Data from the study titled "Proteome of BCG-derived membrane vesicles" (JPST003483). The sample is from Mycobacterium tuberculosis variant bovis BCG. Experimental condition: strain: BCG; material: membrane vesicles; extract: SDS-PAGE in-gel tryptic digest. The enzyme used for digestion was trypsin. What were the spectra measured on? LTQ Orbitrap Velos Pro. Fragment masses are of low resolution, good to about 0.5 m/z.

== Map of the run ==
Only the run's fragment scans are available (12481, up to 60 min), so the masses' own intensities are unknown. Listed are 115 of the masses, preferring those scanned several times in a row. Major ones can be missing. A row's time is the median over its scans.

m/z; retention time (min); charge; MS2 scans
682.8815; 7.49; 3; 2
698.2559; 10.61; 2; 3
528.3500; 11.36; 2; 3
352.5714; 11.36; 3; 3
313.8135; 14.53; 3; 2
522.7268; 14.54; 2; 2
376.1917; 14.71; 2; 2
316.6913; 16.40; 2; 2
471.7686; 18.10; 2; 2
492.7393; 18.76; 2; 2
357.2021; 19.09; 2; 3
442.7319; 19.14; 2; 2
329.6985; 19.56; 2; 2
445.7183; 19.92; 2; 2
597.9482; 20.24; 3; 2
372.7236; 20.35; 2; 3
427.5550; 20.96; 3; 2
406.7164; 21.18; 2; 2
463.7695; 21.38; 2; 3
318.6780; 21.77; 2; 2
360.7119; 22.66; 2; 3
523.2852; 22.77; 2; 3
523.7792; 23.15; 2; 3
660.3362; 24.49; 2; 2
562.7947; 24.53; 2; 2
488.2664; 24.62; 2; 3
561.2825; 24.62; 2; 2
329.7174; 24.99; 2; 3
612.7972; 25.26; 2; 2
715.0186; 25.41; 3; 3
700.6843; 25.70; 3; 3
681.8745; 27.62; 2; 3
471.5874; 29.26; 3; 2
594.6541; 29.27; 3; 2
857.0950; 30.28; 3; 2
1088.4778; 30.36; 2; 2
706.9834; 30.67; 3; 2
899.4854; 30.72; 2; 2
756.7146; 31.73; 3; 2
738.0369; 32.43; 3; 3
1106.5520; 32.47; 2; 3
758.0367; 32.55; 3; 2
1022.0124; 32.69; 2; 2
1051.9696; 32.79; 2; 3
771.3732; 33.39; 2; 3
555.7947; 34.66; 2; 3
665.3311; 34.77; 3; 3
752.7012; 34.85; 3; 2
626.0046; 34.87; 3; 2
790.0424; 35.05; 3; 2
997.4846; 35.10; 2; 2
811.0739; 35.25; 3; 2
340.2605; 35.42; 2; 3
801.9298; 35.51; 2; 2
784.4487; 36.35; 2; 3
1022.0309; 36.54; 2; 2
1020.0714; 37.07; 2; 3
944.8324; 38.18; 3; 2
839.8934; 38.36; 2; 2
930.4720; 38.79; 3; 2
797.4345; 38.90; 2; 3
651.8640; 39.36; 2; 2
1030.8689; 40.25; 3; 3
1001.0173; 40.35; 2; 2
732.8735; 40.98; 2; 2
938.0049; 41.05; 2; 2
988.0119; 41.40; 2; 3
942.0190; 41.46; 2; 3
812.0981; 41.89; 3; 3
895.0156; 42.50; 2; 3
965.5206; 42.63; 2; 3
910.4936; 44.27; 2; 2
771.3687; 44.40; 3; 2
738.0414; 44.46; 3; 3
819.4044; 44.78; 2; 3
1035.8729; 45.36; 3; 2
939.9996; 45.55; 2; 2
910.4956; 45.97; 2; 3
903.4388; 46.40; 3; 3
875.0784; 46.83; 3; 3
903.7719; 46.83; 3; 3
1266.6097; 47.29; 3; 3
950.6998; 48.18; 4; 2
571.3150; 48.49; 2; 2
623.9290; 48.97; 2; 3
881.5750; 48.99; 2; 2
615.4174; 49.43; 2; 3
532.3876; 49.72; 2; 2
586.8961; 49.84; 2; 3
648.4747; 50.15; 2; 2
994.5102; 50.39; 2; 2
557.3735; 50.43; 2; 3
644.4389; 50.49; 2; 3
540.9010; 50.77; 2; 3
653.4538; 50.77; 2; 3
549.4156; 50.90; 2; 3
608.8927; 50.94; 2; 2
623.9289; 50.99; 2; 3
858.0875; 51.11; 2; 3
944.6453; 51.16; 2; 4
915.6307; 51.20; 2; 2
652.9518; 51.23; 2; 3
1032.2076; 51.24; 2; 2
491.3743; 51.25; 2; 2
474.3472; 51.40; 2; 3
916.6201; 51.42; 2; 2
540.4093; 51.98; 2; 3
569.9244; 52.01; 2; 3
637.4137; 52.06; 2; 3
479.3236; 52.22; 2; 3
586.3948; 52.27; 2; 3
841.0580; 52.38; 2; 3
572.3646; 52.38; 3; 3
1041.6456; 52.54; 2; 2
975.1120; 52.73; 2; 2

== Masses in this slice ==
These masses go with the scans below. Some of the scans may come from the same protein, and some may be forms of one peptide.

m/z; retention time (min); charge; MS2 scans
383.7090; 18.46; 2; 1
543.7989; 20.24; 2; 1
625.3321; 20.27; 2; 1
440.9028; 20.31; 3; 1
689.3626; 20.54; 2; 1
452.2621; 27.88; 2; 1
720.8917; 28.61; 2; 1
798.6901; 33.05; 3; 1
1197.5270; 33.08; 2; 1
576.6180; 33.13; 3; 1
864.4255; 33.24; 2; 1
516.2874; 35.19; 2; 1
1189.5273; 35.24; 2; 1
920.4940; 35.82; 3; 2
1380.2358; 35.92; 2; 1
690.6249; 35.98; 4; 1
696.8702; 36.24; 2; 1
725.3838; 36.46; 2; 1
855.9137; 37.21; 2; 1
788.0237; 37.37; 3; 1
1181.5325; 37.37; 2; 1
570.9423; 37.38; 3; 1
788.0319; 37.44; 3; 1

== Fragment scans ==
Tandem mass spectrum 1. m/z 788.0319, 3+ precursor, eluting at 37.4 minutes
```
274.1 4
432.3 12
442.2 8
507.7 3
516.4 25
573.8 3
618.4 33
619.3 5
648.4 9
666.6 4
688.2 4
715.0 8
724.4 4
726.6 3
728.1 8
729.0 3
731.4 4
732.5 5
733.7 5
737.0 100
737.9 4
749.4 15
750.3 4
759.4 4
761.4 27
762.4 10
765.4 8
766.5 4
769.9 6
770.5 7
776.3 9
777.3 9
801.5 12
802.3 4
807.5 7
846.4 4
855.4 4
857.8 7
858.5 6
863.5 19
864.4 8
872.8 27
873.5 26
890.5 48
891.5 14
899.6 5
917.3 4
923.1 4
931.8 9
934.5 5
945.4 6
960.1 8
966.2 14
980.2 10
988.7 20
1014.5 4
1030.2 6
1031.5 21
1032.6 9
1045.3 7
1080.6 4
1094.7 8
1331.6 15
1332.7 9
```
First choice: AMAIGGFIEPDNDPANMWQER [90%]
Protein: Trehalose monomycolate exporter MmpL3 (mmpL3, P9WJV5)
Assigned peaks: 274.1 -> b3, 432.3 -> y3, 516.4 -> y8^2, 573.8 -> y9^2, 618.4 -> y4, 619.3 -> y4 iso1, 648.4 -> b7, 666.6 -> b13^2, 715.0 -> b14^2, 731.4 -> y5-H2O, 737.0 -> y12^2, 749.4 -> y5, 750.3 -> y5 iso1, 761.4 -> b8, 762.4 -> b8 iso1, 801.5 -> y13^2, 807.5 -> b16^2, 846.4 -> y6-NH3, 863.5 -> y6, 864.4 -> y6 iso1, 872.8 -> b17^2, 890.5 -> b9, 891.5 -> b9 iso1, 931.8 -> y15^2, 934.5 -> y7, 960.1 -> y16^2, 966.2 -> b18^2, 988.7 -> y17^2, 1014.5 -> y8-NH3, 1030.2 -> b19^2, 1031.5 -> y8, 1032.6 -> y8 iso1, 1045.3 -> y18^2, 1080.6 -> y19^2, 1094.7 -> b20^2, 1331.6 -> b13, 1332.7 -> b13 iso1

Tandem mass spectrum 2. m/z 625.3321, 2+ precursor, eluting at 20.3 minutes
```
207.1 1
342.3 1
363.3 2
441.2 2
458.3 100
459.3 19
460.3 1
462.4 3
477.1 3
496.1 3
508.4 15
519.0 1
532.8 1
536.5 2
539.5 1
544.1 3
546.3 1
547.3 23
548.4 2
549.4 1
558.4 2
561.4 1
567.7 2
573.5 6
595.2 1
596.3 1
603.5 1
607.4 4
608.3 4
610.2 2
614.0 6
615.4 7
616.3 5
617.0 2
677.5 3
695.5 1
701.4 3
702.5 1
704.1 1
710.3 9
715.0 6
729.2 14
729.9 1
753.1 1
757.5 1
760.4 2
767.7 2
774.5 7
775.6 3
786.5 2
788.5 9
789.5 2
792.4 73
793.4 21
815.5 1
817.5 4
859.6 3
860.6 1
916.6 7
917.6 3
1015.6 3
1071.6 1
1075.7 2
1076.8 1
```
First choice: YAVGASKDPSVR [99%]
Protein: Trehalose monomycolate exporter MmpL3 (mmpL3, P9WJV5)
Assigned peaks: 363.3 -> a4, 458.3 -> y4, 459.3 -> y4 iso1, 462.4 -> b5, 508.4 -> y10^2, 544.1 -> y11^2, 573.5 -> y5, 677.5 -> b7, 701.4 -> y6, 702.5 -> y6 iso1, 774.5 -> b8-H2O, 775.6 -> b8-H2O iso1, 788.5 -> y7, 789.5 -> y7 iso1, 792.4 -> b8, 793.4 -> b8 iso1, 859.6 -> y8, 860.6 -> y8 iso1, 916.6 -> y9, 917.6 -> y9 iso1, 1015.6 -> y10

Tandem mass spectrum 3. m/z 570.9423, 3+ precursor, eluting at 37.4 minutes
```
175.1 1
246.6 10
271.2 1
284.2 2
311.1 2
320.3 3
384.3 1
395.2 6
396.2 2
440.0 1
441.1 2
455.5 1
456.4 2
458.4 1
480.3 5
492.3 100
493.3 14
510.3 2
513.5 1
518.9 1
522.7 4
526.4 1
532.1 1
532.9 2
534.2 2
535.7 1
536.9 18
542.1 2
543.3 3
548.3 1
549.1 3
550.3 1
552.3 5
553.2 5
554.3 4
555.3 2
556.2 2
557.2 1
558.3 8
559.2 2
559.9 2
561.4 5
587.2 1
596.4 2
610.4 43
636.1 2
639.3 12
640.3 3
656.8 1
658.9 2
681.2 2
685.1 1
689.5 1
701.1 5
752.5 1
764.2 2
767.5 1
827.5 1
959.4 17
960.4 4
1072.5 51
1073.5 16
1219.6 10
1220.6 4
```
First choice: (-17.03)-QAQEEFDKLFPGYR [99%]
Protein: Trehalose monomycolate exporter MmpL3 (mmpL3, P9WJV5)
Assigned peaks: 246.6 -> y4^2, 395.2 -> y3, 396.2 -> y3 iso1, 480.3 -> b8^2, 492.3 -> y4, 493.3 -> y4 iso1, 534.2 -> y13^3, 536.9 -> b9^2, 552.3 -> b5-NH3, 610.4 -> b10^2, 639.3 -> y5, 640.3 -> y5 iso1, 658.9 -> b11^2, 701.1 -> y11^2, 959.4 -> b8, 960.4 -> b8 iso1, 1072.5 -> b9, 1073.5 -> b9 iso1, 1219.6 -> b10, 1220.6 -> b10 iso1

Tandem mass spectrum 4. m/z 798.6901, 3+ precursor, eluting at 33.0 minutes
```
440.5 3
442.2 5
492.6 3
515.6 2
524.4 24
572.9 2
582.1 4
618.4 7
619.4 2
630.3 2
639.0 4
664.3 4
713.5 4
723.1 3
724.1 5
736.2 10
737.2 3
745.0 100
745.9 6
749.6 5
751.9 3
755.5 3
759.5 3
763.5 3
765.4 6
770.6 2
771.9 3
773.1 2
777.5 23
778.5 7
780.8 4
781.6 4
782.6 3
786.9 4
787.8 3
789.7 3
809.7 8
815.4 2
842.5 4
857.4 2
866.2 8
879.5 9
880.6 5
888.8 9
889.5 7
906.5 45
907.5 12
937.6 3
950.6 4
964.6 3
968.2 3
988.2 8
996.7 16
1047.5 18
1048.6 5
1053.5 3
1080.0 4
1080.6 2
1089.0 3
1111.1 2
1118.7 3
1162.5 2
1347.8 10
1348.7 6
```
First choice: AM(+15.99)AIGGFIEPDNDPANM(+15.99)WQER [99%]
Protein: Trehalose monomycolate exporter MmpL3 (mmpL3, P9WJV5)
Assigned peaks: 442.2 -> b5-H2O, 524.4 -> y8^2, 618.4 -> y4, 619.4 -> y4 iso1, 639.0 -> y10^2, 664.3 -> b7, 736.2 -> y12-H2O^2 or y12-NH3^2, 745.0 -> y12^2, 759.5 -> b8-H2O, 765.4 -> y5, 777.5 -> b8, 778.5 -> b8 iso1, 815.4 -> b16^2, 879.5 -> y6, 880.6 -> y6 iso1, 888.8 -> b17^2, 906.5 -> b9, 907.5 -> b9 iso1, 950.6 -> y7, 968.2 -> y16^2, 996.7 -> y17^2, 1047.5 -> y8, 1048.6 -> y8 iso1, 1118.7 -> b11, 1162.5 -> y9, 1347.8 -> b13, 1348.7 -> b13 iso1

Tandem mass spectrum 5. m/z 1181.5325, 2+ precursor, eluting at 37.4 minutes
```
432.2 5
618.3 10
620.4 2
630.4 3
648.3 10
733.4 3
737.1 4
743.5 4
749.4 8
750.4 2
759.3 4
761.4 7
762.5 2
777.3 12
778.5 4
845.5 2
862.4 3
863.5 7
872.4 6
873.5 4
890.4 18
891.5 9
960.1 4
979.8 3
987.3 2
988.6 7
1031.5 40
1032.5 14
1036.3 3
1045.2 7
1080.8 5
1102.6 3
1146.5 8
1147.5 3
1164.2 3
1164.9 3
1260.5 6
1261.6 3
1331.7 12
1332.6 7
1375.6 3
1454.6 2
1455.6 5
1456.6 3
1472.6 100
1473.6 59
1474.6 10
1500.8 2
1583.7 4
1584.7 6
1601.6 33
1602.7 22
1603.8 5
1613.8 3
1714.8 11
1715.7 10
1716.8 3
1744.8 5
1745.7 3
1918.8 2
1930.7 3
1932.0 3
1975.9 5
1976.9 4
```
The same neutral mass as scan 1, at another charge and at about the same time. Shared peaks include that scan's y3, y4, y5, y6, y8, y16^2, y17^2 and y18^2.
First choice: AMAIGGFIEPDNDPANMWQER [99%]
Protein: Trehalose monomycolate exporter MmpL3 (mmpL3, P9WJV5)
Assigned peaks: 432.2 -> y3, 618.3 -> y4, 620.4 -> a7, 630.4 -> b7-H2O, 648.3 -> b7, 733.4 -> a8, 743.5 -> b8-H2O, 749.4 -> y5, 750.4 -> y5 iso1, 761.4 -> b8, 762.5 -> b8 iso1, 845.5 -> y6-H2O, 862.4 -> a9, 863.5 -> y6, 872.4 -> b9-H2O, 873.5 -> b9-H2O iso1, 890.4 -> b9, 891.5 -> b9 iso1, 960.1 -> y16^2, 988.6 -> y17^2, 1031.5 -> y8, 1032.5 -> y8 iso1, 1045.2 -> y18^2, 1102.6 -> b11, 1146.5 -> y9, 1147.5 -> y9 iso1, 1260.5 -> y10, 1261.6 -> y10 iso1, 1331.7 -> b13, 1332.6 -> b13 iso1, 1375.6 -> y11, 1454.6 -> y12-H2O, 1455.6 -> y12-NH3, 1456.6 -> y12-NH3 iso1, 1472.6 -> y12, 1473.6 -> y12 iso1, 1583.7 -> y13-H2O, 1584.7 -> y13-NH3, 1601.6 -> y13, 1602.7 -> y13 iso1, 1613.8 -> b16, 1714.8 -> y14, 1715.7 -> y14 iso1, 1744.8 -> b17, 1745.7 -> b17 iso1, 1918.8 -> y16, 1930.7 -> b18, 1975.9 -> y17, 1976.9 -> y17 iso1

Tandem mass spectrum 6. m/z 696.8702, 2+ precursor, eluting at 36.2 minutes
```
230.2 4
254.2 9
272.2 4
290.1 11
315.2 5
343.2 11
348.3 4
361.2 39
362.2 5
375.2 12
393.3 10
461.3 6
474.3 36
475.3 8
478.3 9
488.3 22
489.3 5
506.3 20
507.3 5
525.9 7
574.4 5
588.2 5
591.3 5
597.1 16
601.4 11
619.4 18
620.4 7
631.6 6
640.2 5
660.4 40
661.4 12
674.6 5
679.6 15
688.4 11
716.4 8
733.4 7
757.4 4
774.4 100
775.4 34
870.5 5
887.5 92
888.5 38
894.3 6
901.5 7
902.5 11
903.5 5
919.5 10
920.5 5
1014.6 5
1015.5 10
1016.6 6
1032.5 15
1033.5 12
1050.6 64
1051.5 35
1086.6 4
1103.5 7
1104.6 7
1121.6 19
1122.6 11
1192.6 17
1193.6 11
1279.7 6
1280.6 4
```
First choice: ISAAYLNWLADR [99%]
Protein: Trehalose monomycolate exporter MmpL3 (mmpL3, P9WJV5)
Assigned peaks: 254.2 -> b3-H2O, 290.1 -> y2, 315.2 -> a4, 343.2 -> b4, 361.2 -> y3, 362.2 -> y3 iso1, 474.3 -> y4, 475.3 -> y4 iso1, 478.3 -> a5, 488.3 -> b5-H2O, 506.3 -> b5, 507.3 -> b5 iso1, 525.9 -> y8^2, 591.3 -> a6, 597.1 -> y10^2, 601.4 -> b6-H2O, 619.4 -> b6, 620.4 -> b6 iso1, 640.2 -> y11^2, 660.4 -> y5, 661.4 -> y5 iso1, 716.4 -> b7-NH3, 733.4 -> b7, 757.4 -> y6-NH3, 774.4 -> y6, 775.4 -> y6 iso1, 870.5 -> y7-NH3, 887.5 -> y7, 888.5 -> y7 iso1, 901.5 -> b8-H2O, 902.5 -> b8-NH3, 903.5 -> b8-NH3 iso1, 919.5 -> b8, 920.5 -> b8 iso1, 1014.6 -> b9-H2O, 1015.5 -> b9-NH3, 1016.6 -> b9-NH3 iso1, 1032.5 -> b9, 1050.6 -> y8, 1051.5 -> y8 iso1, 1086.6 -> b10-NH3, 1104.6 -> y9-NH3, 1121.6 -> y9, 1122.6 -> y9 iso1, 1192.6 -> y10, 1193.6 -> y10 iso1, 1279.7 -> y11, 1280.6 -> y11 iso1

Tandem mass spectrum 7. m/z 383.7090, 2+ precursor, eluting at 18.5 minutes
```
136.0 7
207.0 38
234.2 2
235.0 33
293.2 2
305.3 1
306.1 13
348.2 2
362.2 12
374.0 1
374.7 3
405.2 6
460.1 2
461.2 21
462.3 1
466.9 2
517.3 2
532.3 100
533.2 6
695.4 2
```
First choice: AYAVGASK [99%]
Protein: Trehalose monomycolate exporter MmpL3 (mmpL3, P9WJV5)
Assigned peaks: 136.0 -> imm Y, 207.0 -> a2, 234.2 -> y2, 235.0 -> b2, 306.1 -> b3, 362.2 -> y4, 374.7 -> precursor-H2O^2, 405.2 -> b4, 461.2 -> y5, 532.3 -> y6, 533.2 -> b6, 695.4 -> y7

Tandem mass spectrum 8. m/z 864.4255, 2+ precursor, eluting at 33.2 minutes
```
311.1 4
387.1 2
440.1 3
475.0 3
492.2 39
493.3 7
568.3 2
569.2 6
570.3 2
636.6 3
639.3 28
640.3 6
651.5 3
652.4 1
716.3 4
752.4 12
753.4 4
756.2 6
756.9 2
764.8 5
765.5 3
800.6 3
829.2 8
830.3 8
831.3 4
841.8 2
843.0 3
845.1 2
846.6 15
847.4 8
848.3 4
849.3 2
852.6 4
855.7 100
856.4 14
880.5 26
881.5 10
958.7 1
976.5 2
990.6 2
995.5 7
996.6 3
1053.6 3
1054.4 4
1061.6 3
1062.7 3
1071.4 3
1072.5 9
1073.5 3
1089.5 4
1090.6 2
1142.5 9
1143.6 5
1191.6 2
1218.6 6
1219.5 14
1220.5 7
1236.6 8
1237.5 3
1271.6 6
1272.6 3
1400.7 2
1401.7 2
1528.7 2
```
Against scan 3, the neutral mass is about 17.03 Da heavier. Recurring here: that scan's y4 and y5. Shifted by that mass: that scan's b8 to 976.5, b9 to 1089.5, b10 to 1236.6.
First choice: QAQEEFDKLFPGYR [99%]
Protein: Trehalose monomycolate exporter MmpL3 (mmpL3, P9WJV5)
Assigned peaks: 311.1 -> b3-NH3, 440.1 -> b4-NH3, 492.2 -> y4, 493.3 -> y4 iso1, 568.3 -> b5-H2O, 569.2 -> b5-NH3, 570.3 -> b5-NH3 iso1, 636.6 -> y10^2, 639.3 -> y5, 640.3 -> y5 iso1, 716.3 -> b6-NH3, 752.4 -> y6, 753.4 -> y6 iso1, 764.8 -> y12^2, 848.3 -> b7, 849.3 -> b7 iso1, 855.7 -> precursor-H2O^2, 856.4 -> precursor-NH3^2, 880.5 -> y7, 881.5 -> y7 iso1, 976.5 -> b8, 995.5 -> y8, 996.6 -> y8 iso1, 1061.6 -> a9, 1071.4 -> b9-H2O, 1072.5 -> b9-NH3, 1073.5 -> b9-NH3 iso1, 1089.5 -> b9, 1090.6 -> b9 iso1, 1142.5 -> y9, 1143.6 -> y9 iso1, 1218.6 -> b10-H2O, 1219.5 -> b10-NH3, 1220.5 -> b10-NH3 iso1, 1236.6 -> b10, 1237.5 -> b10 iso1, 1271.6 -> y10, 1272.6 -> y10 iso1, 1400.7 -> y11, 1401.7 -> y11 iso1, 1528.7 -> y12

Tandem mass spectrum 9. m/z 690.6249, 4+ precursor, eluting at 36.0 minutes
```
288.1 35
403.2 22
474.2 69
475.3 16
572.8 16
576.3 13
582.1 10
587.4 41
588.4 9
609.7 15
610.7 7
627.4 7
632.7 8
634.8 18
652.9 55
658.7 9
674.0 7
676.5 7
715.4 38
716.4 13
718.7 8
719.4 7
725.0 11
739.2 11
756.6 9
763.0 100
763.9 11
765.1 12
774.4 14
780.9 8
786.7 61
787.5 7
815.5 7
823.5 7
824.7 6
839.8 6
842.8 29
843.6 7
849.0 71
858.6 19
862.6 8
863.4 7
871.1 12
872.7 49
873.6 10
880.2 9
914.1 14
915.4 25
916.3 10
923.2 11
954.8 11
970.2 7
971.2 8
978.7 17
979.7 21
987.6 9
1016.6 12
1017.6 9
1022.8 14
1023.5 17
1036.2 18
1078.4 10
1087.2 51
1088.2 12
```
First choice: unknown

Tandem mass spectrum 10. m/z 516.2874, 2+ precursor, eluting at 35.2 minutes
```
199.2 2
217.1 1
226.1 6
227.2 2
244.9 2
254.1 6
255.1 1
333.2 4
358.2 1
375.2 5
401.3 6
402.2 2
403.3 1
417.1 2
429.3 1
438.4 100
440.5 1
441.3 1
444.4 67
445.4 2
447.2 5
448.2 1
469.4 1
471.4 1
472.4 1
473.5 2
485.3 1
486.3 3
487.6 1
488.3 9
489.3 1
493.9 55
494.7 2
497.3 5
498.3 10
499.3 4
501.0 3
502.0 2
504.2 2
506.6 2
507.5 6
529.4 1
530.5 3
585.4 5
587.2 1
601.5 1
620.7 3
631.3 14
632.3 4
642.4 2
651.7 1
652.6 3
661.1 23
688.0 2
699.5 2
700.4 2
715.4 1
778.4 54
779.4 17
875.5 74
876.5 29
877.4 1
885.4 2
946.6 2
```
First choice: (+57.02)-VPFLANWK [85%]
Protein: Trehalose monomycolate exporter MmpL3 (mmpL3, P9WJV5)
Assigned peaks: 226.1 -> a2, 254.1 -> b2, 333.2 -> y2, 401.3 -> b3, 402.2 -> b3 iso1, 438.4 -> y7^2, 447.2 -> y3, 448.2 -> y3 iso1, 486.3 -> a4, 585.4 -> b5, 631.3 -> y5, 632.3 -> y5 iso1, 778.4 -> y6, 779.4 -> y6 iso1, 875.5 -> y7, 876.5 -> y7 iso1

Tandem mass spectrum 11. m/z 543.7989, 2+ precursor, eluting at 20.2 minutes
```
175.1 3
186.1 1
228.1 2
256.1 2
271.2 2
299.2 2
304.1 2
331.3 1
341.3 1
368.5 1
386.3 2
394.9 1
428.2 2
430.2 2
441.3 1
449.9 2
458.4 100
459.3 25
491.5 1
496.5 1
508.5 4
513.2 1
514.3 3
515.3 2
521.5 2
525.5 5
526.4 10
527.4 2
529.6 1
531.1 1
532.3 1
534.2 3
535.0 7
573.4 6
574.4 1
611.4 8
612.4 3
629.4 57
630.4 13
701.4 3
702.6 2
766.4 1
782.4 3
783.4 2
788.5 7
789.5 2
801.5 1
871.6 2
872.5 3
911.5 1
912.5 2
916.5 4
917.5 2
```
Relative to scan 2, this peptide measures about 163.07 Da lighter. Recurring here: scan 2's y4, y5, y6, y7, y9 and y10^2. Moved by the same mass: that scan's b7 to 514.3 (b6 here), b8 to 629.4 (b7 here).
First choice: AVGASKDPSVR [99%]
Protein: Trehalose monomycolate exporter MmpL3 (mmpL3, P9WJV5)
Assigned peaks: 175.1 -> y1, 449.9 -> y9-H2O^2, 458.4 -> y4, 459.3 -> y4 iso1, 508.5 -> y10^2, 514.3 -> b6, 535.0 -> precursor-H2O^2, 573.4 -> y5, 574.4 -> y5 iso1, 611.4 -> b7-H2O, 629.4 -> b7, 630.4 -> b7 iso1, 701.4 -> y6, 788.5 -> y7, 789.5 -> y7 iso1, 916.5 -> y9, 917.5 -> y9 iso1

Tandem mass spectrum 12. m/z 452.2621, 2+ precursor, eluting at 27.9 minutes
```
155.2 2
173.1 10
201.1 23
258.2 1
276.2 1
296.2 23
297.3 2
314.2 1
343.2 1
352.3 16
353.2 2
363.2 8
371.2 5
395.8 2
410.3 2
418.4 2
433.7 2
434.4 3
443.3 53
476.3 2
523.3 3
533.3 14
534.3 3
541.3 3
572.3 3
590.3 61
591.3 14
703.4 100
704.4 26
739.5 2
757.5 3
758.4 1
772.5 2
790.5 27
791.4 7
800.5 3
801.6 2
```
First choice: LSLGGISEK [99%]
Protein: Trehalose monomycolate exporter MmpL3 (mmpL3, P9WJV5)
Assigned peaks: 173.1 -> a2, 201.1 -> b2, 276.2 -> y2, 314.2 -> b3, 352.3 -> y7^2, 363.2 -> y3, 371.2 -> b4, 410.3 -> b5-H2O, 443.3 -> precursor-H2O^2, 476.3 -> y4, 523.3 -> b6-H2O, 533.3 -> y5, 534.3 -> y5 iso1, 541.3 -> b6, 572.3 -> y6-H2O, 590.3 -> y6, 591.3 -> y6 iso1, 703.4 -> y7, 704.4 -> y7 iso1, 739.5 -> b8-H2O, 757.5 -> b8, 758.4 -> b8 iso1, 790.5 -> y8, 791.4 -> y8 iso1

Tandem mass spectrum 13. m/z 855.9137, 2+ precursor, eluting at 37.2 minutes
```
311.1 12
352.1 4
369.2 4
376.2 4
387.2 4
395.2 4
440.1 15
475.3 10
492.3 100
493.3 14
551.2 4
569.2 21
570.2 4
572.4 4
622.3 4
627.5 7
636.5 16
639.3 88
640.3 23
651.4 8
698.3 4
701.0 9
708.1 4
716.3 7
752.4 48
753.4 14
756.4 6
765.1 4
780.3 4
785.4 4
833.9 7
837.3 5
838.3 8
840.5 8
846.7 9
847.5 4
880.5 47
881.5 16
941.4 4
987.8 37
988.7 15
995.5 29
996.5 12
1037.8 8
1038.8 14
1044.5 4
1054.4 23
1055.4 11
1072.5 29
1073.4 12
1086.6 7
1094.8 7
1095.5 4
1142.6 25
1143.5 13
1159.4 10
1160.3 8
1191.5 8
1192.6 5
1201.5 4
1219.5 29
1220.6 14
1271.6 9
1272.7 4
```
The same neutral mass as scan 3, in a different charge state and at about the same time. Shared peaks include that scan's b9, b10, y3, y4, y5 and y11^2.
First choice: (-17.03)-QAQEEFDKLFPGYR [99%]
Protein: Trehalose monomycolate exporter MmpL3 (mmpL3, P9WJV5)
Assigned peaks: 311.1 -> b3, 395.2 -> y3, 440.1 -> b4, 475.3 -> y4-NH3, 492.3 -> y4, 493.3 -> y4 iso1, 551.2 -> b5-H2O, 569.2 -> b5, 570.2 -> b5 iso1, 622.3 -> y5-NH3, 636.5 -> y10^2, 639.3 -> y5, 640.3 -> y5 iso1, 698.3 -> b6-H2O, 701.0 -> y11^2, 716.3 -> b6, 752.4 -> y6, 753.4 -> y6 iso1, 765.1 -> y12^2, 846.7 -> precursor-H2O^2, 880.5 -> y7, 881.5 -> y7 iso1, 941.4 -> b8-H2O, 995.5 -> y8, 996.5 -> y8 iso1, 1044.5 -> a9, 1054.4 -> b9-H2O, 1072.5 -> b9, 1073.4 -> b9 iso1, 1142.6 -> y9, 1143.5 -> y9 iso1, 1201.5 -> b10-H2O, 1219.5 -> b10, 1220.6 -> b10 iso1, 1271.6 -> y10, 1272.7 -> y10 iso1

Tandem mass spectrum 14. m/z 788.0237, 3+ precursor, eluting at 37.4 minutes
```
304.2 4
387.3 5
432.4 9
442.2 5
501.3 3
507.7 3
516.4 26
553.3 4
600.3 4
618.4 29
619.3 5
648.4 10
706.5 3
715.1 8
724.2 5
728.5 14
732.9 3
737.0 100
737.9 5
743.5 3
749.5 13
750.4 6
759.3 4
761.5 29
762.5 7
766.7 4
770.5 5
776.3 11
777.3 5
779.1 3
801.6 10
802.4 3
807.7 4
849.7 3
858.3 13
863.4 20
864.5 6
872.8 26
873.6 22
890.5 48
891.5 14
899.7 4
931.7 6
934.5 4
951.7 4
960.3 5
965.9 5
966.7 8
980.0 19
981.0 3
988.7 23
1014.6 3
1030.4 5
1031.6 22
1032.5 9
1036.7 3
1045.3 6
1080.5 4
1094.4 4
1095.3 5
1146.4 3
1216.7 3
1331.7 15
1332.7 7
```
The same neutral mass as scan 5, in a different charge state and at about the same time. The peaks in common include scan 5's y3, y4, y5, y6, y8, y16^2, y17^2 and y18^2.
First choice: AMAIGGFIEPDNDPANMWQER [99%]
Protein: Trehalose monomycolate exporter MmpL3 (mmpL3, P9WJV5)
Assigned peaks: 304.2 -> y2, 387.3 -> b4, 432.4 -> y3, 501.3 -> b6, 516.4 -> y8^2, 618.4 -> y4, 619.3 -> y4 iso1, 648.4 -> b7, 715.1 -> b14^2, 737.0 -> y12^2, 743.5 -> b8-H2O, 749.5 -> y5, 761.5 -> b8, 762.5 -> b8 iso1, 801.6 -> y13^2, 858.3 -> y14^2, 863.4 -> y6, 864.5 -> y6 iso1, 872.8 -> b17^2, 890.5 -> b9, 891.5 -> b9 iso1, 931.7 -> y15^2, 934.5 -> y7, 960.3 -> y16^2, 988.7 -> y17^2, 1031.6 -> y8, 1032.5 -> y8 iso1, 1045.3 -> y18^2, 1080.5 -> y19^2, 1216.7 -> b12, 1331.7 -> b13, 1332.7 -> b13 iso1

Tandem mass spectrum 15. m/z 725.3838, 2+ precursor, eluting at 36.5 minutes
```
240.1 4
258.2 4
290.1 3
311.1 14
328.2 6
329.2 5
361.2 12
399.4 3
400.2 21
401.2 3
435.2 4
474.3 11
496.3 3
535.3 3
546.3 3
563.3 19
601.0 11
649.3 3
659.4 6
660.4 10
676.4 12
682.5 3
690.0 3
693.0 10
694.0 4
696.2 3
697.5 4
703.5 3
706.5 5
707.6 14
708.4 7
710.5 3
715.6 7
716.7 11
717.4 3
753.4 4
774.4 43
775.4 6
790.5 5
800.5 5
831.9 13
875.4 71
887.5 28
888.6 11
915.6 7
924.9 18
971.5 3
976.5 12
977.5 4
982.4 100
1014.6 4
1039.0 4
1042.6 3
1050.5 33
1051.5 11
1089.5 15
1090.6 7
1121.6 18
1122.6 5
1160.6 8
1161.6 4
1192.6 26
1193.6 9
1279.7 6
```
Against scan 6, this peptide measures about 57.03 Da heavier. The peaks in common include that scan's y4, y5, y6, y7, y8, y9, y10 and y11. Moved by the same mass: that scan's b4 to 400.2, b5 to 563.3, b6 to 676.4, b7 to 790.5, b8 to 976.5.
First choice: (+57.02)-ISAAYLNWLADR [85%]
Protein: Trehalose monomycolate exporter MmpL3 (mmpL3, P9WJV5)
Assigned peaks: 240.1 -> b2-H2O, 258.2 -> b2, 290.1 -> y2, 311.1 -> b3-H2O, 329.2 -> b3, 361.2 -> y3, 400.2 -> b4, 401.2 -> b4 iso1, 474.3 -> y4, 535.3 -> a5, 546.3 -> b5-NH3, 563.3 -> b5, 660.4 -> y5, 676.4 -> b6, 774.4 -> y6, 775.4 -> y6 iso1, 790.5 -> b7, 887.5 -> y7, 888.6 -> y7 iso1, 976.5 -> b8, 977.5 -> b8 iso1, 1050.5 -> y8, 1051.5 -> y8 iso1, 1089.5 -> b9, 1090.6 -> b9 iso1, 1121.6 -> y9, 1122.6 -> y9 iso1, 1160.6 -> b10, 1161.6 -> b10 iso1, 1192.6 -> y10, 1193.6 -> y10 iso1, 1279.7 -> y11

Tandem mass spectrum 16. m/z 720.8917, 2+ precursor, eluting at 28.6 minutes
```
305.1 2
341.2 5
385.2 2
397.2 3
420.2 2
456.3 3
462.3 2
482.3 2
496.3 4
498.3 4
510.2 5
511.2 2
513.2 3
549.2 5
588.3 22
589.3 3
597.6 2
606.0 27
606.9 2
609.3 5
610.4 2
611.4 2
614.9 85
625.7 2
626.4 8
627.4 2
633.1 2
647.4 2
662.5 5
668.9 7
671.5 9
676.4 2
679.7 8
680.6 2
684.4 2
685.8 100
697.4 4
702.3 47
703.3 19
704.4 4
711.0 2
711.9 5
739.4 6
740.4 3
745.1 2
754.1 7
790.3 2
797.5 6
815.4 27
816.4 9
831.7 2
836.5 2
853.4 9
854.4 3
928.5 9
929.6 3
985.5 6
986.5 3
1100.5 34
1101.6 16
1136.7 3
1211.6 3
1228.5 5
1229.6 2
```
First choice: VLQN(+0.98)GLINPADASK [99%]
Protein: Trehalose monomycolate exporter MmpL3 (mmpL3, P9WJV5)
Assigned peaks: 305.1 -> y3, 341.2 -> b3, 420.2 -> y4, 456.3 -> b4, 496.3 -> b5-NH3, 513.2 -> b5, 588.3 -> y6, 589.3 -> y6 iso1, 606.0 -> y12-H2O^2, 609.3 -> b6-NH3, 610.4 -> b6-NH3 iso1, 614.9 -> y12^2, 626.4 -> b6, 627.4 -> b6 iso1, 671.5 -> y13^2, 702.3 -> y7, 703.3 -> y7 iso1, 711.9 -> precursor-H2O^2, 739.4 -> b7, 740.4 -> b7 iso1, 815.4 -> y8, 816.4 -> y8 iso1, 836.5 -> b8-NH3, 853.4 -> b8, 854.4 -> b8 iso1, 928.5 -> y9, 929.6 -> y9 iso1, 985.5 -> y10, 986.5 -> y10 iso1, 1100.5 -> y11, 1101.6 -> y11 iso1, 1136.7 -> b11, 1211.6 -> y12-NH3, 1228.5 -> y12, 1229.6 -> y12 iso1

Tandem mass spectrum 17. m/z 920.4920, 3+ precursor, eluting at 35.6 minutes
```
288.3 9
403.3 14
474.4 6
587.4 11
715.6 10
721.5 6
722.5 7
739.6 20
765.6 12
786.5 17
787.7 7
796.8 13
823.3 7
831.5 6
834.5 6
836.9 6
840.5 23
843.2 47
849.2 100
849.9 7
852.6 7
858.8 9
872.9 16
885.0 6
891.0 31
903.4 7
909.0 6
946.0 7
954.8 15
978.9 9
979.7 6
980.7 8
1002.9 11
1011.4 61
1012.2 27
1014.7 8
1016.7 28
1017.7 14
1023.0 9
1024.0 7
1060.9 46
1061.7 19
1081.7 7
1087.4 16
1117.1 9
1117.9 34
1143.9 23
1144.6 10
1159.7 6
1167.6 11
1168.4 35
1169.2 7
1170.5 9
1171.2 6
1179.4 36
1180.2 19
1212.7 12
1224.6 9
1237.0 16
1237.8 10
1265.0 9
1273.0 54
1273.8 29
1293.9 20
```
First choice: unassigned

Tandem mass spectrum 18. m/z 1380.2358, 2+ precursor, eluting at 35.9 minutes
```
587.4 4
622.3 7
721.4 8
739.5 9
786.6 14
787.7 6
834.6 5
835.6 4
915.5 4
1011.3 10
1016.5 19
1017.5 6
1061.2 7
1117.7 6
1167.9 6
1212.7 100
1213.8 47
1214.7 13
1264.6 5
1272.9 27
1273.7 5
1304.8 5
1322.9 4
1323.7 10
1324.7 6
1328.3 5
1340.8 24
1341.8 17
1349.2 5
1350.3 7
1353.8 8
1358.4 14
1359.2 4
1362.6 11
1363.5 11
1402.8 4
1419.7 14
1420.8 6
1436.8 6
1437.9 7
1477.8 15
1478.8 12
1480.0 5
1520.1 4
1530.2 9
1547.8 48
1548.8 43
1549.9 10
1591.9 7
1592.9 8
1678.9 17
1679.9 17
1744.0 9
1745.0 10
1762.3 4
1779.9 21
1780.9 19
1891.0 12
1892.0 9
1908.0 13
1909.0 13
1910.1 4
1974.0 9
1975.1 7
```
First choice: unidentified

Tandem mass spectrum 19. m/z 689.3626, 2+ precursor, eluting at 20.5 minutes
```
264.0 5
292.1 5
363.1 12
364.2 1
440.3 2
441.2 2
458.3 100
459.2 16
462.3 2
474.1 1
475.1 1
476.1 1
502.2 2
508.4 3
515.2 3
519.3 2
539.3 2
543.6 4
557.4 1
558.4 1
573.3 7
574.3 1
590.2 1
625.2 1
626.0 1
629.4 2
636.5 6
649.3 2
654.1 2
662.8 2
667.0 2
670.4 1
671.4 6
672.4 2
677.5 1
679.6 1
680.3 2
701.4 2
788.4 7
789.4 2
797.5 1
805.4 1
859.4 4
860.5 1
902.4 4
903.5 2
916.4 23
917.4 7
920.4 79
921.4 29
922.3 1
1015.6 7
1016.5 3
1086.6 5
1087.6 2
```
Against scan 2, this peptide measures about 128.06 Da heavier. The peaks in common include that scan's y4, y5, y8, y9, y10 and y10^2. Shifted by that mass: scan 2's b7 to 805.4 (b8 here), b8 to 920.4 (b9 here).
First choice: (+57.02)-AYAVGASKDPSVR [70%]
Protein: Trehalose monomycolate exporter MmpL3 (mmpL3, P9WJV5), if the peptide is right
Assigned peaks: 264.0 -> a2, 292.1 -> b2, 363.1 -> b3, 364.2 -> b3 iso1, 441.2 -> y4-NH3, 458.3 -> y4, 459.2 -> y4 iso1, 462.3 -> b4, 508.4 -> y10^2, 573.3 -> y5, 574.3 -> y5 iso1, 649.3 -> a7, 680.3 -> precursor-H2O^2, 805.4 -> b8, 859.4 -> y8, 860.5 -> y8 iso1, 902.4 -> b9-H2O, 916.4 -> y9, 917.4 -> y9 iso1, 920.4 -> b9, 921.4 -> b9 iso1, 1015.6 -> y10, 1016.5 -> y10 iso1, 1086.6 -> y11

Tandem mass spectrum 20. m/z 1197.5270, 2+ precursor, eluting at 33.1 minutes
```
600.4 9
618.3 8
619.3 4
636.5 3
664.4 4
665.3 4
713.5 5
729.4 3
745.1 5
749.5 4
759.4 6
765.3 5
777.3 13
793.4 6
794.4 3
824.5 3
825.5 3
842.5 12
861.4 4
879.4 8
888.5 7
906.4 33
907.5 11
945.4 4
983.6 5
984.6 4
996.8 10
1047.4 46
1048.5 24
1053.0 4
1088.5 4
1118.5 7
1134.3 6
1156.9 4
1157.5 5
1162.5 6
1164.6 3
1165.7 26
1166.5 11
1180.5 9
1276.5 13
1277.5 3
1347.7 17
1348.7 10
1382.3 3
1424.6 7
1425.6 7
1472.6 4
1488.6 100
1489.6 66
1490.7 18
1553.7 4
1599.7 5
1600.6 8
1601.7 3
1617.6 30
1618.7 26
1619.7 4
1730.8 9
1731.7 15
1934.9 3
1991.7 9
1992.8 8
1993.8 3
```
The same neutral mass as scan 4, at another charge and at about the same time. Shared peaks include scan 4's b13, y4, y5, y6, y8, y9, y12^2 and y17^2.
First choice: AM(+15.99)AIGGFIEPDNDPANM(+15.99)WQER [99%]
Protein: Trehalose monomycolate exporter MmpL3 (mmpL3, P9WJV5)
Assigned peaks: 600.4 -> y4-H2O, 618.3 -> y4, 619.3 -> y4 iso1, 636.5 -> a7, 664.4 -> b7, 745.1 -> y12^2, 749.5 -> a8, 759.4 -> b8-H2O, 765.3 -> y5, 777.3 -> b8, 861.4 -> y6-H2O, 879.4 -> y6, 888.5 -> b9-H2O, 906.4 -> b9, 907.5 -> b9 iso1, 996.8 -> y17^2, 1047.4 -> y8, 1048.5 -> y8 iso1, 1053.0 -> y18^2, 1088.5 -> y19^2, 1118.5 -> b11, 1162.5 -> y9, 1276.5 -> y10, 1277.5 -> y10 iso1, 1347.7 -> b13, 1348.7 -> b13 iso1, 1488.6 -> y12, 1489.6 -> y12 iso1, 1599.7 -> y13-H2O, 1600.6 -> y13-NH3, 1617.6 -> y13, 1618.7 -> y13 iso1, 1730.8 -> y14, 1991.7 -> y17, 1992.8 -> y17 iso1

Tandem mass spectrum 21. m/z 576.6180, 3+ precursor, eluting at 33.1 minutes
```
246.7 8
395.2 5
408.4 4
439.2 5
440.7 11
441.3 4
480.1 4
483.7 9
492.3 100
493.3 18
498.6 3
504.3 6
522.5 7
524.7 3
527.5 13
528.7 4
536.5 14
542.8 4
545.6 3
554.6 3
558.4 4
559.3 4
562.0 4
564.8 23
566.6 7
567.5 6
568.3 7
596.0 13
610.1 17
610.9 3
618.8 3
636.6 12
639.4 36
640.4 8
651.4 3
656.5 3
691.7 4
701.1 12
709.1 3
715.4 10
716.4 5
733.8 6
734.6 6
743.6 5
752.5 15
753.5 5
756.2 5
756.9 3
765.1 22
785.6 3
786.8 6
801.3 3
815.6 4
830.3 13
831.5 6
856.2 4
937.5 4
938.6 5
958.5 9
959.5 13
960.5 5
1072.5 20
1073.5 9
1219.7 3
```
The same neutral mass as scan 8, at another charge and at about the same time. Recurring here: that scan's y4, y5, y6, y10^2 and y12^2.
First choice: QAQEEFDKLFPGYR [99%]
Protein: Trehalose monomycolate exporter MmpL3 (mmpL3, P9WJV5)
Assigned peaks: 246.7 -> y4^2, 395.2 -> y3, 439.2 -> b4-H2O, 440.7 -> y7^2, 492.3 -> y4, 493.3 -> y4 iso1, 498.6 -> y8^2, 536.5 -> b9-H2O^2, 545.6 -> b9^2, 568.3 -> b5-H2O, 610.1 -> b10-H2O^2, 636.6 -> y10^2, 639.4 -> y5, 640.4 -> y5 iso1, 701.1 -> y11^2, 715.4 -> b6-H2O, 752.5 -> y6, 753.5 -> y6 iso1, 765.1 -> y12^2, 830.3 -> b7-H2O, 831.5 -> b7-H2O iso1, 958.5 -> b8-H2O, 959.5 -> b8-NH3, 960.5 -> b8-NH3 iso1, 1072.5 -> b9-NH3, 1073.5 -> b9-NH3 iso1

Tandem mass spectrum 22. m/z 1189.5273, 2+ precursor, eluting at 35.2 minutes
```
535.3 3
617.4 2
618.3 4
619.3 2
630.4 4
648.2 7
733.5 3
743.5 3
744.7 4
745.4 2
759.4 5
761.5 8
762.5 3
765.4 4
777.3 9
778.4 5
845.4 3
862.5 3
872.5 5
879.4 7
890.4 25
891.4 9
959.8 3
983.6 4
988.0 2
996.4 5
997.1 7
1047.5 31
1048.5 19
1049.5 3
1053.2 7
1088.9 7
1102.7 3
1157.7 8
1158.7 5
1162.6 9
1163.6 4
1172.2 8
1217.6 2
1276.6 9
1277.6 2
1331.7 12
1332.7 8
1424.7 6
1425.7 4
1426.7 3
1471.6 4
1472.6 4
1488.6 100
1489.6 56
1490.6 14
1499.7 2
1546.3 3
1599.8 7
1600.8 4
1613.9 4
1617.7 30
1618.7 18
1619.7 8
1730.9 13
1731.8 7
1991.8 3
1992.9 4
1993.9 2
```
Against scan 20, the neutral mass is about 16.00 Da lighter. Recurring here: scan 20's y9, y10, y12, y13, y14, y17, y17^2 and y18^2. Moved by the same mass: scan 20's b7 to 648.2, b8 to 761.5, b9 to 890.4, b13 to 1331.7.
First choice: AMAIGGFIEPDNDPANM(+15.99)WQER [99%]
Protein: Trehalose monomycolate exporter MmpL3 (mmpL3, P9WJV5)
Assigned peaks: 618.3 -> y4, 630.4 -> b7-H2O, 648.2 -> b7, 733.5 -> a8, 743.5 -> b8-H2O, 761.5 -> b8, 762.5 -> b8 iso1, 765.4 -> y5, 872.5 -> b9-H2O, 879.4 -> y6, 890.4 -> b9, 891.4 -> b9 iso1, 996.4 -> y17^2, 1047.5 -> y8, 1048.5 -> y8 iso1, 1053.2 -> y18^2, 1162.6 -> y9, 1163.6 -> y9 iso1, 1276.6 -> y10, 1277.6 -> y10 iso1, 1331.7 -> b13, 1332.7 -> b13 iso1, 1471.6 -> y12-NH3, 1472.6 -> y12-NH3 iso1, 1488.6 -> y12, 1489.6 -> y12 iso1, 1499.7 -> b15, 1599.8 -> y13-H2O, 1600.8 -> y13-H2O iso1, 1613.9 -> b16, 1617.7 -> y13, 1618.7 -> y13 iso1, 1730.9 -> y14, 1731.8 -> y14 iso1, 1991.8 -> y17, 1992.9 -> y17 iso1

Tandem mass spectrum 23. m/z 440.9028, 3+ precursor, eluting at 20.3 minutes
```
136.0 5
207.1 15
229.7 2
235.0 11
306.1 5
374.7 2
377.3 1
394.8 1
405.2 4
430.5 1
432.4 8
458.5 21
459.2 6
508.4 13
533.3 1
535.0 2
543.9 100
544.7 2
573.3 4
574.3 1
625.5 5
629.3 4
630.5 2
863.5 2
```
Against scan 2, this peptide measures about 71.04 Da heavier. Shared peaks include that scan's y5, y10^2 and y11^2. Shifted by that mass: that scan's b5 to 533.3 (b6 here), b8 to 863.5 (b9 here).
First choice: AYAVGASKDPSVR [99%]
Protein: Trehalose monomycolate exporter MmpL3 (mmpL3, P9WJV5)
Assigned peaks: 136.0 -> imm Y, 207.1 -> a2, 229.7 -> y4^2, 235.0 -> b2, 306.1 -> b3, 405.2 -> b4, 432.4 -> b9^2, 458.5 -> y9^2 or y4, 508.4 -> y10^2, 533.3 -> b6, 535.0 -> y11-H2O^2, 543.9 -> y11^2, 573.3 -> y5, 574.3 -> y5 iso1, 625.5 -> y12^2, 863.5 -> b9

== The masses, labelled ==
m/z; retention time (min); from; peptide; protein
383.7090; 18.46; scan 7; AYAVGASK; mmpL3
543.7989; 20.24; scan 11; AVGASKDPSVR; mmpL3
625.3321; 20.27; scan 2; YAVGASKDPSVR; mmpL3
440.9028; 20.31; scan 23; AYAVGASKDPSVR; mmpL3
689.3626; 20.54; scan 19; (+57.02)-AYAVGASKDPSVR (uncertain); mmpL3, if the peptide is right
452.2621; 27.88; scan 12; LSLGGISEK; mmpL3
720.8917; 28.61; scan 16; VLQN(+0.98)GLINPADASK; mmpL3
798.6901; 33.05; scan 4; AM(+15.99)AIGGFIEPDNDPANM(+15.99)WQER; mmpL3
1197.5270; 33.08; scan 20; AM(+15.99)AIGGFIEPDNDPANM(+15.99)WQER; mmpL3
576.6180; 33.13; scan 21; QAQEEFDKLFPGYR; mmpL3
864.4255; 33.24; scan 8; QAQEEFDKLFPGYR; mmpL3
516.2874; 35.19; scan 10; (+57.02)-VPFLANWK; mmpL3
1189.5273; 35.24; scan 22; AMAIGGFIEPDNDPANM(+15.99)WQER; mmpL3
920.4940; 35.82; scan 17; unknown; -
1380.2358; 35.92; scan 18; unknown; -
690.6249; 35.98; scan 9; unknown; -
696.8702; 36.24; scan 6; ISAAYLNWLADR; mmpL3
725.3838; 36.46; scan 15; (+57.02)-ISAAYLNWLADR; mmpL3
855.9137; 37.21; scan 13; (-17.03)-QAQEEFDKLFPGYR; mmpL3
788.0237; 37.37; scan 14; AMAIGGFIEPDNDPANMWQER; mmpL3
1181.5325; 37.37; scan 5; AMAIGGFIEPDNDPANMWQER; mmpL3
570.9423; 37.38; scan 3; (-17.03)-QAQEEFDKLFPGYR; mmpL3
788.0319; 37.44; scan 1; AMAIGGFIEPDNDPANMWQER; mmpL3

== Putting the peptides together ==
- Scans 1, 2, 3, 4, 5, 6, 7, 8, 10, 11, 12, 13, 14, 15, 16, 20, 21, 22 and 23: 10 peptides of Trehalose monomycolate exporter MmpL3 (mmpL3, P9WJV5). These scans cover residues 351-370, 417-425, 435-448 and 476-523 of its 944 residues. Scan 19 may belong here too.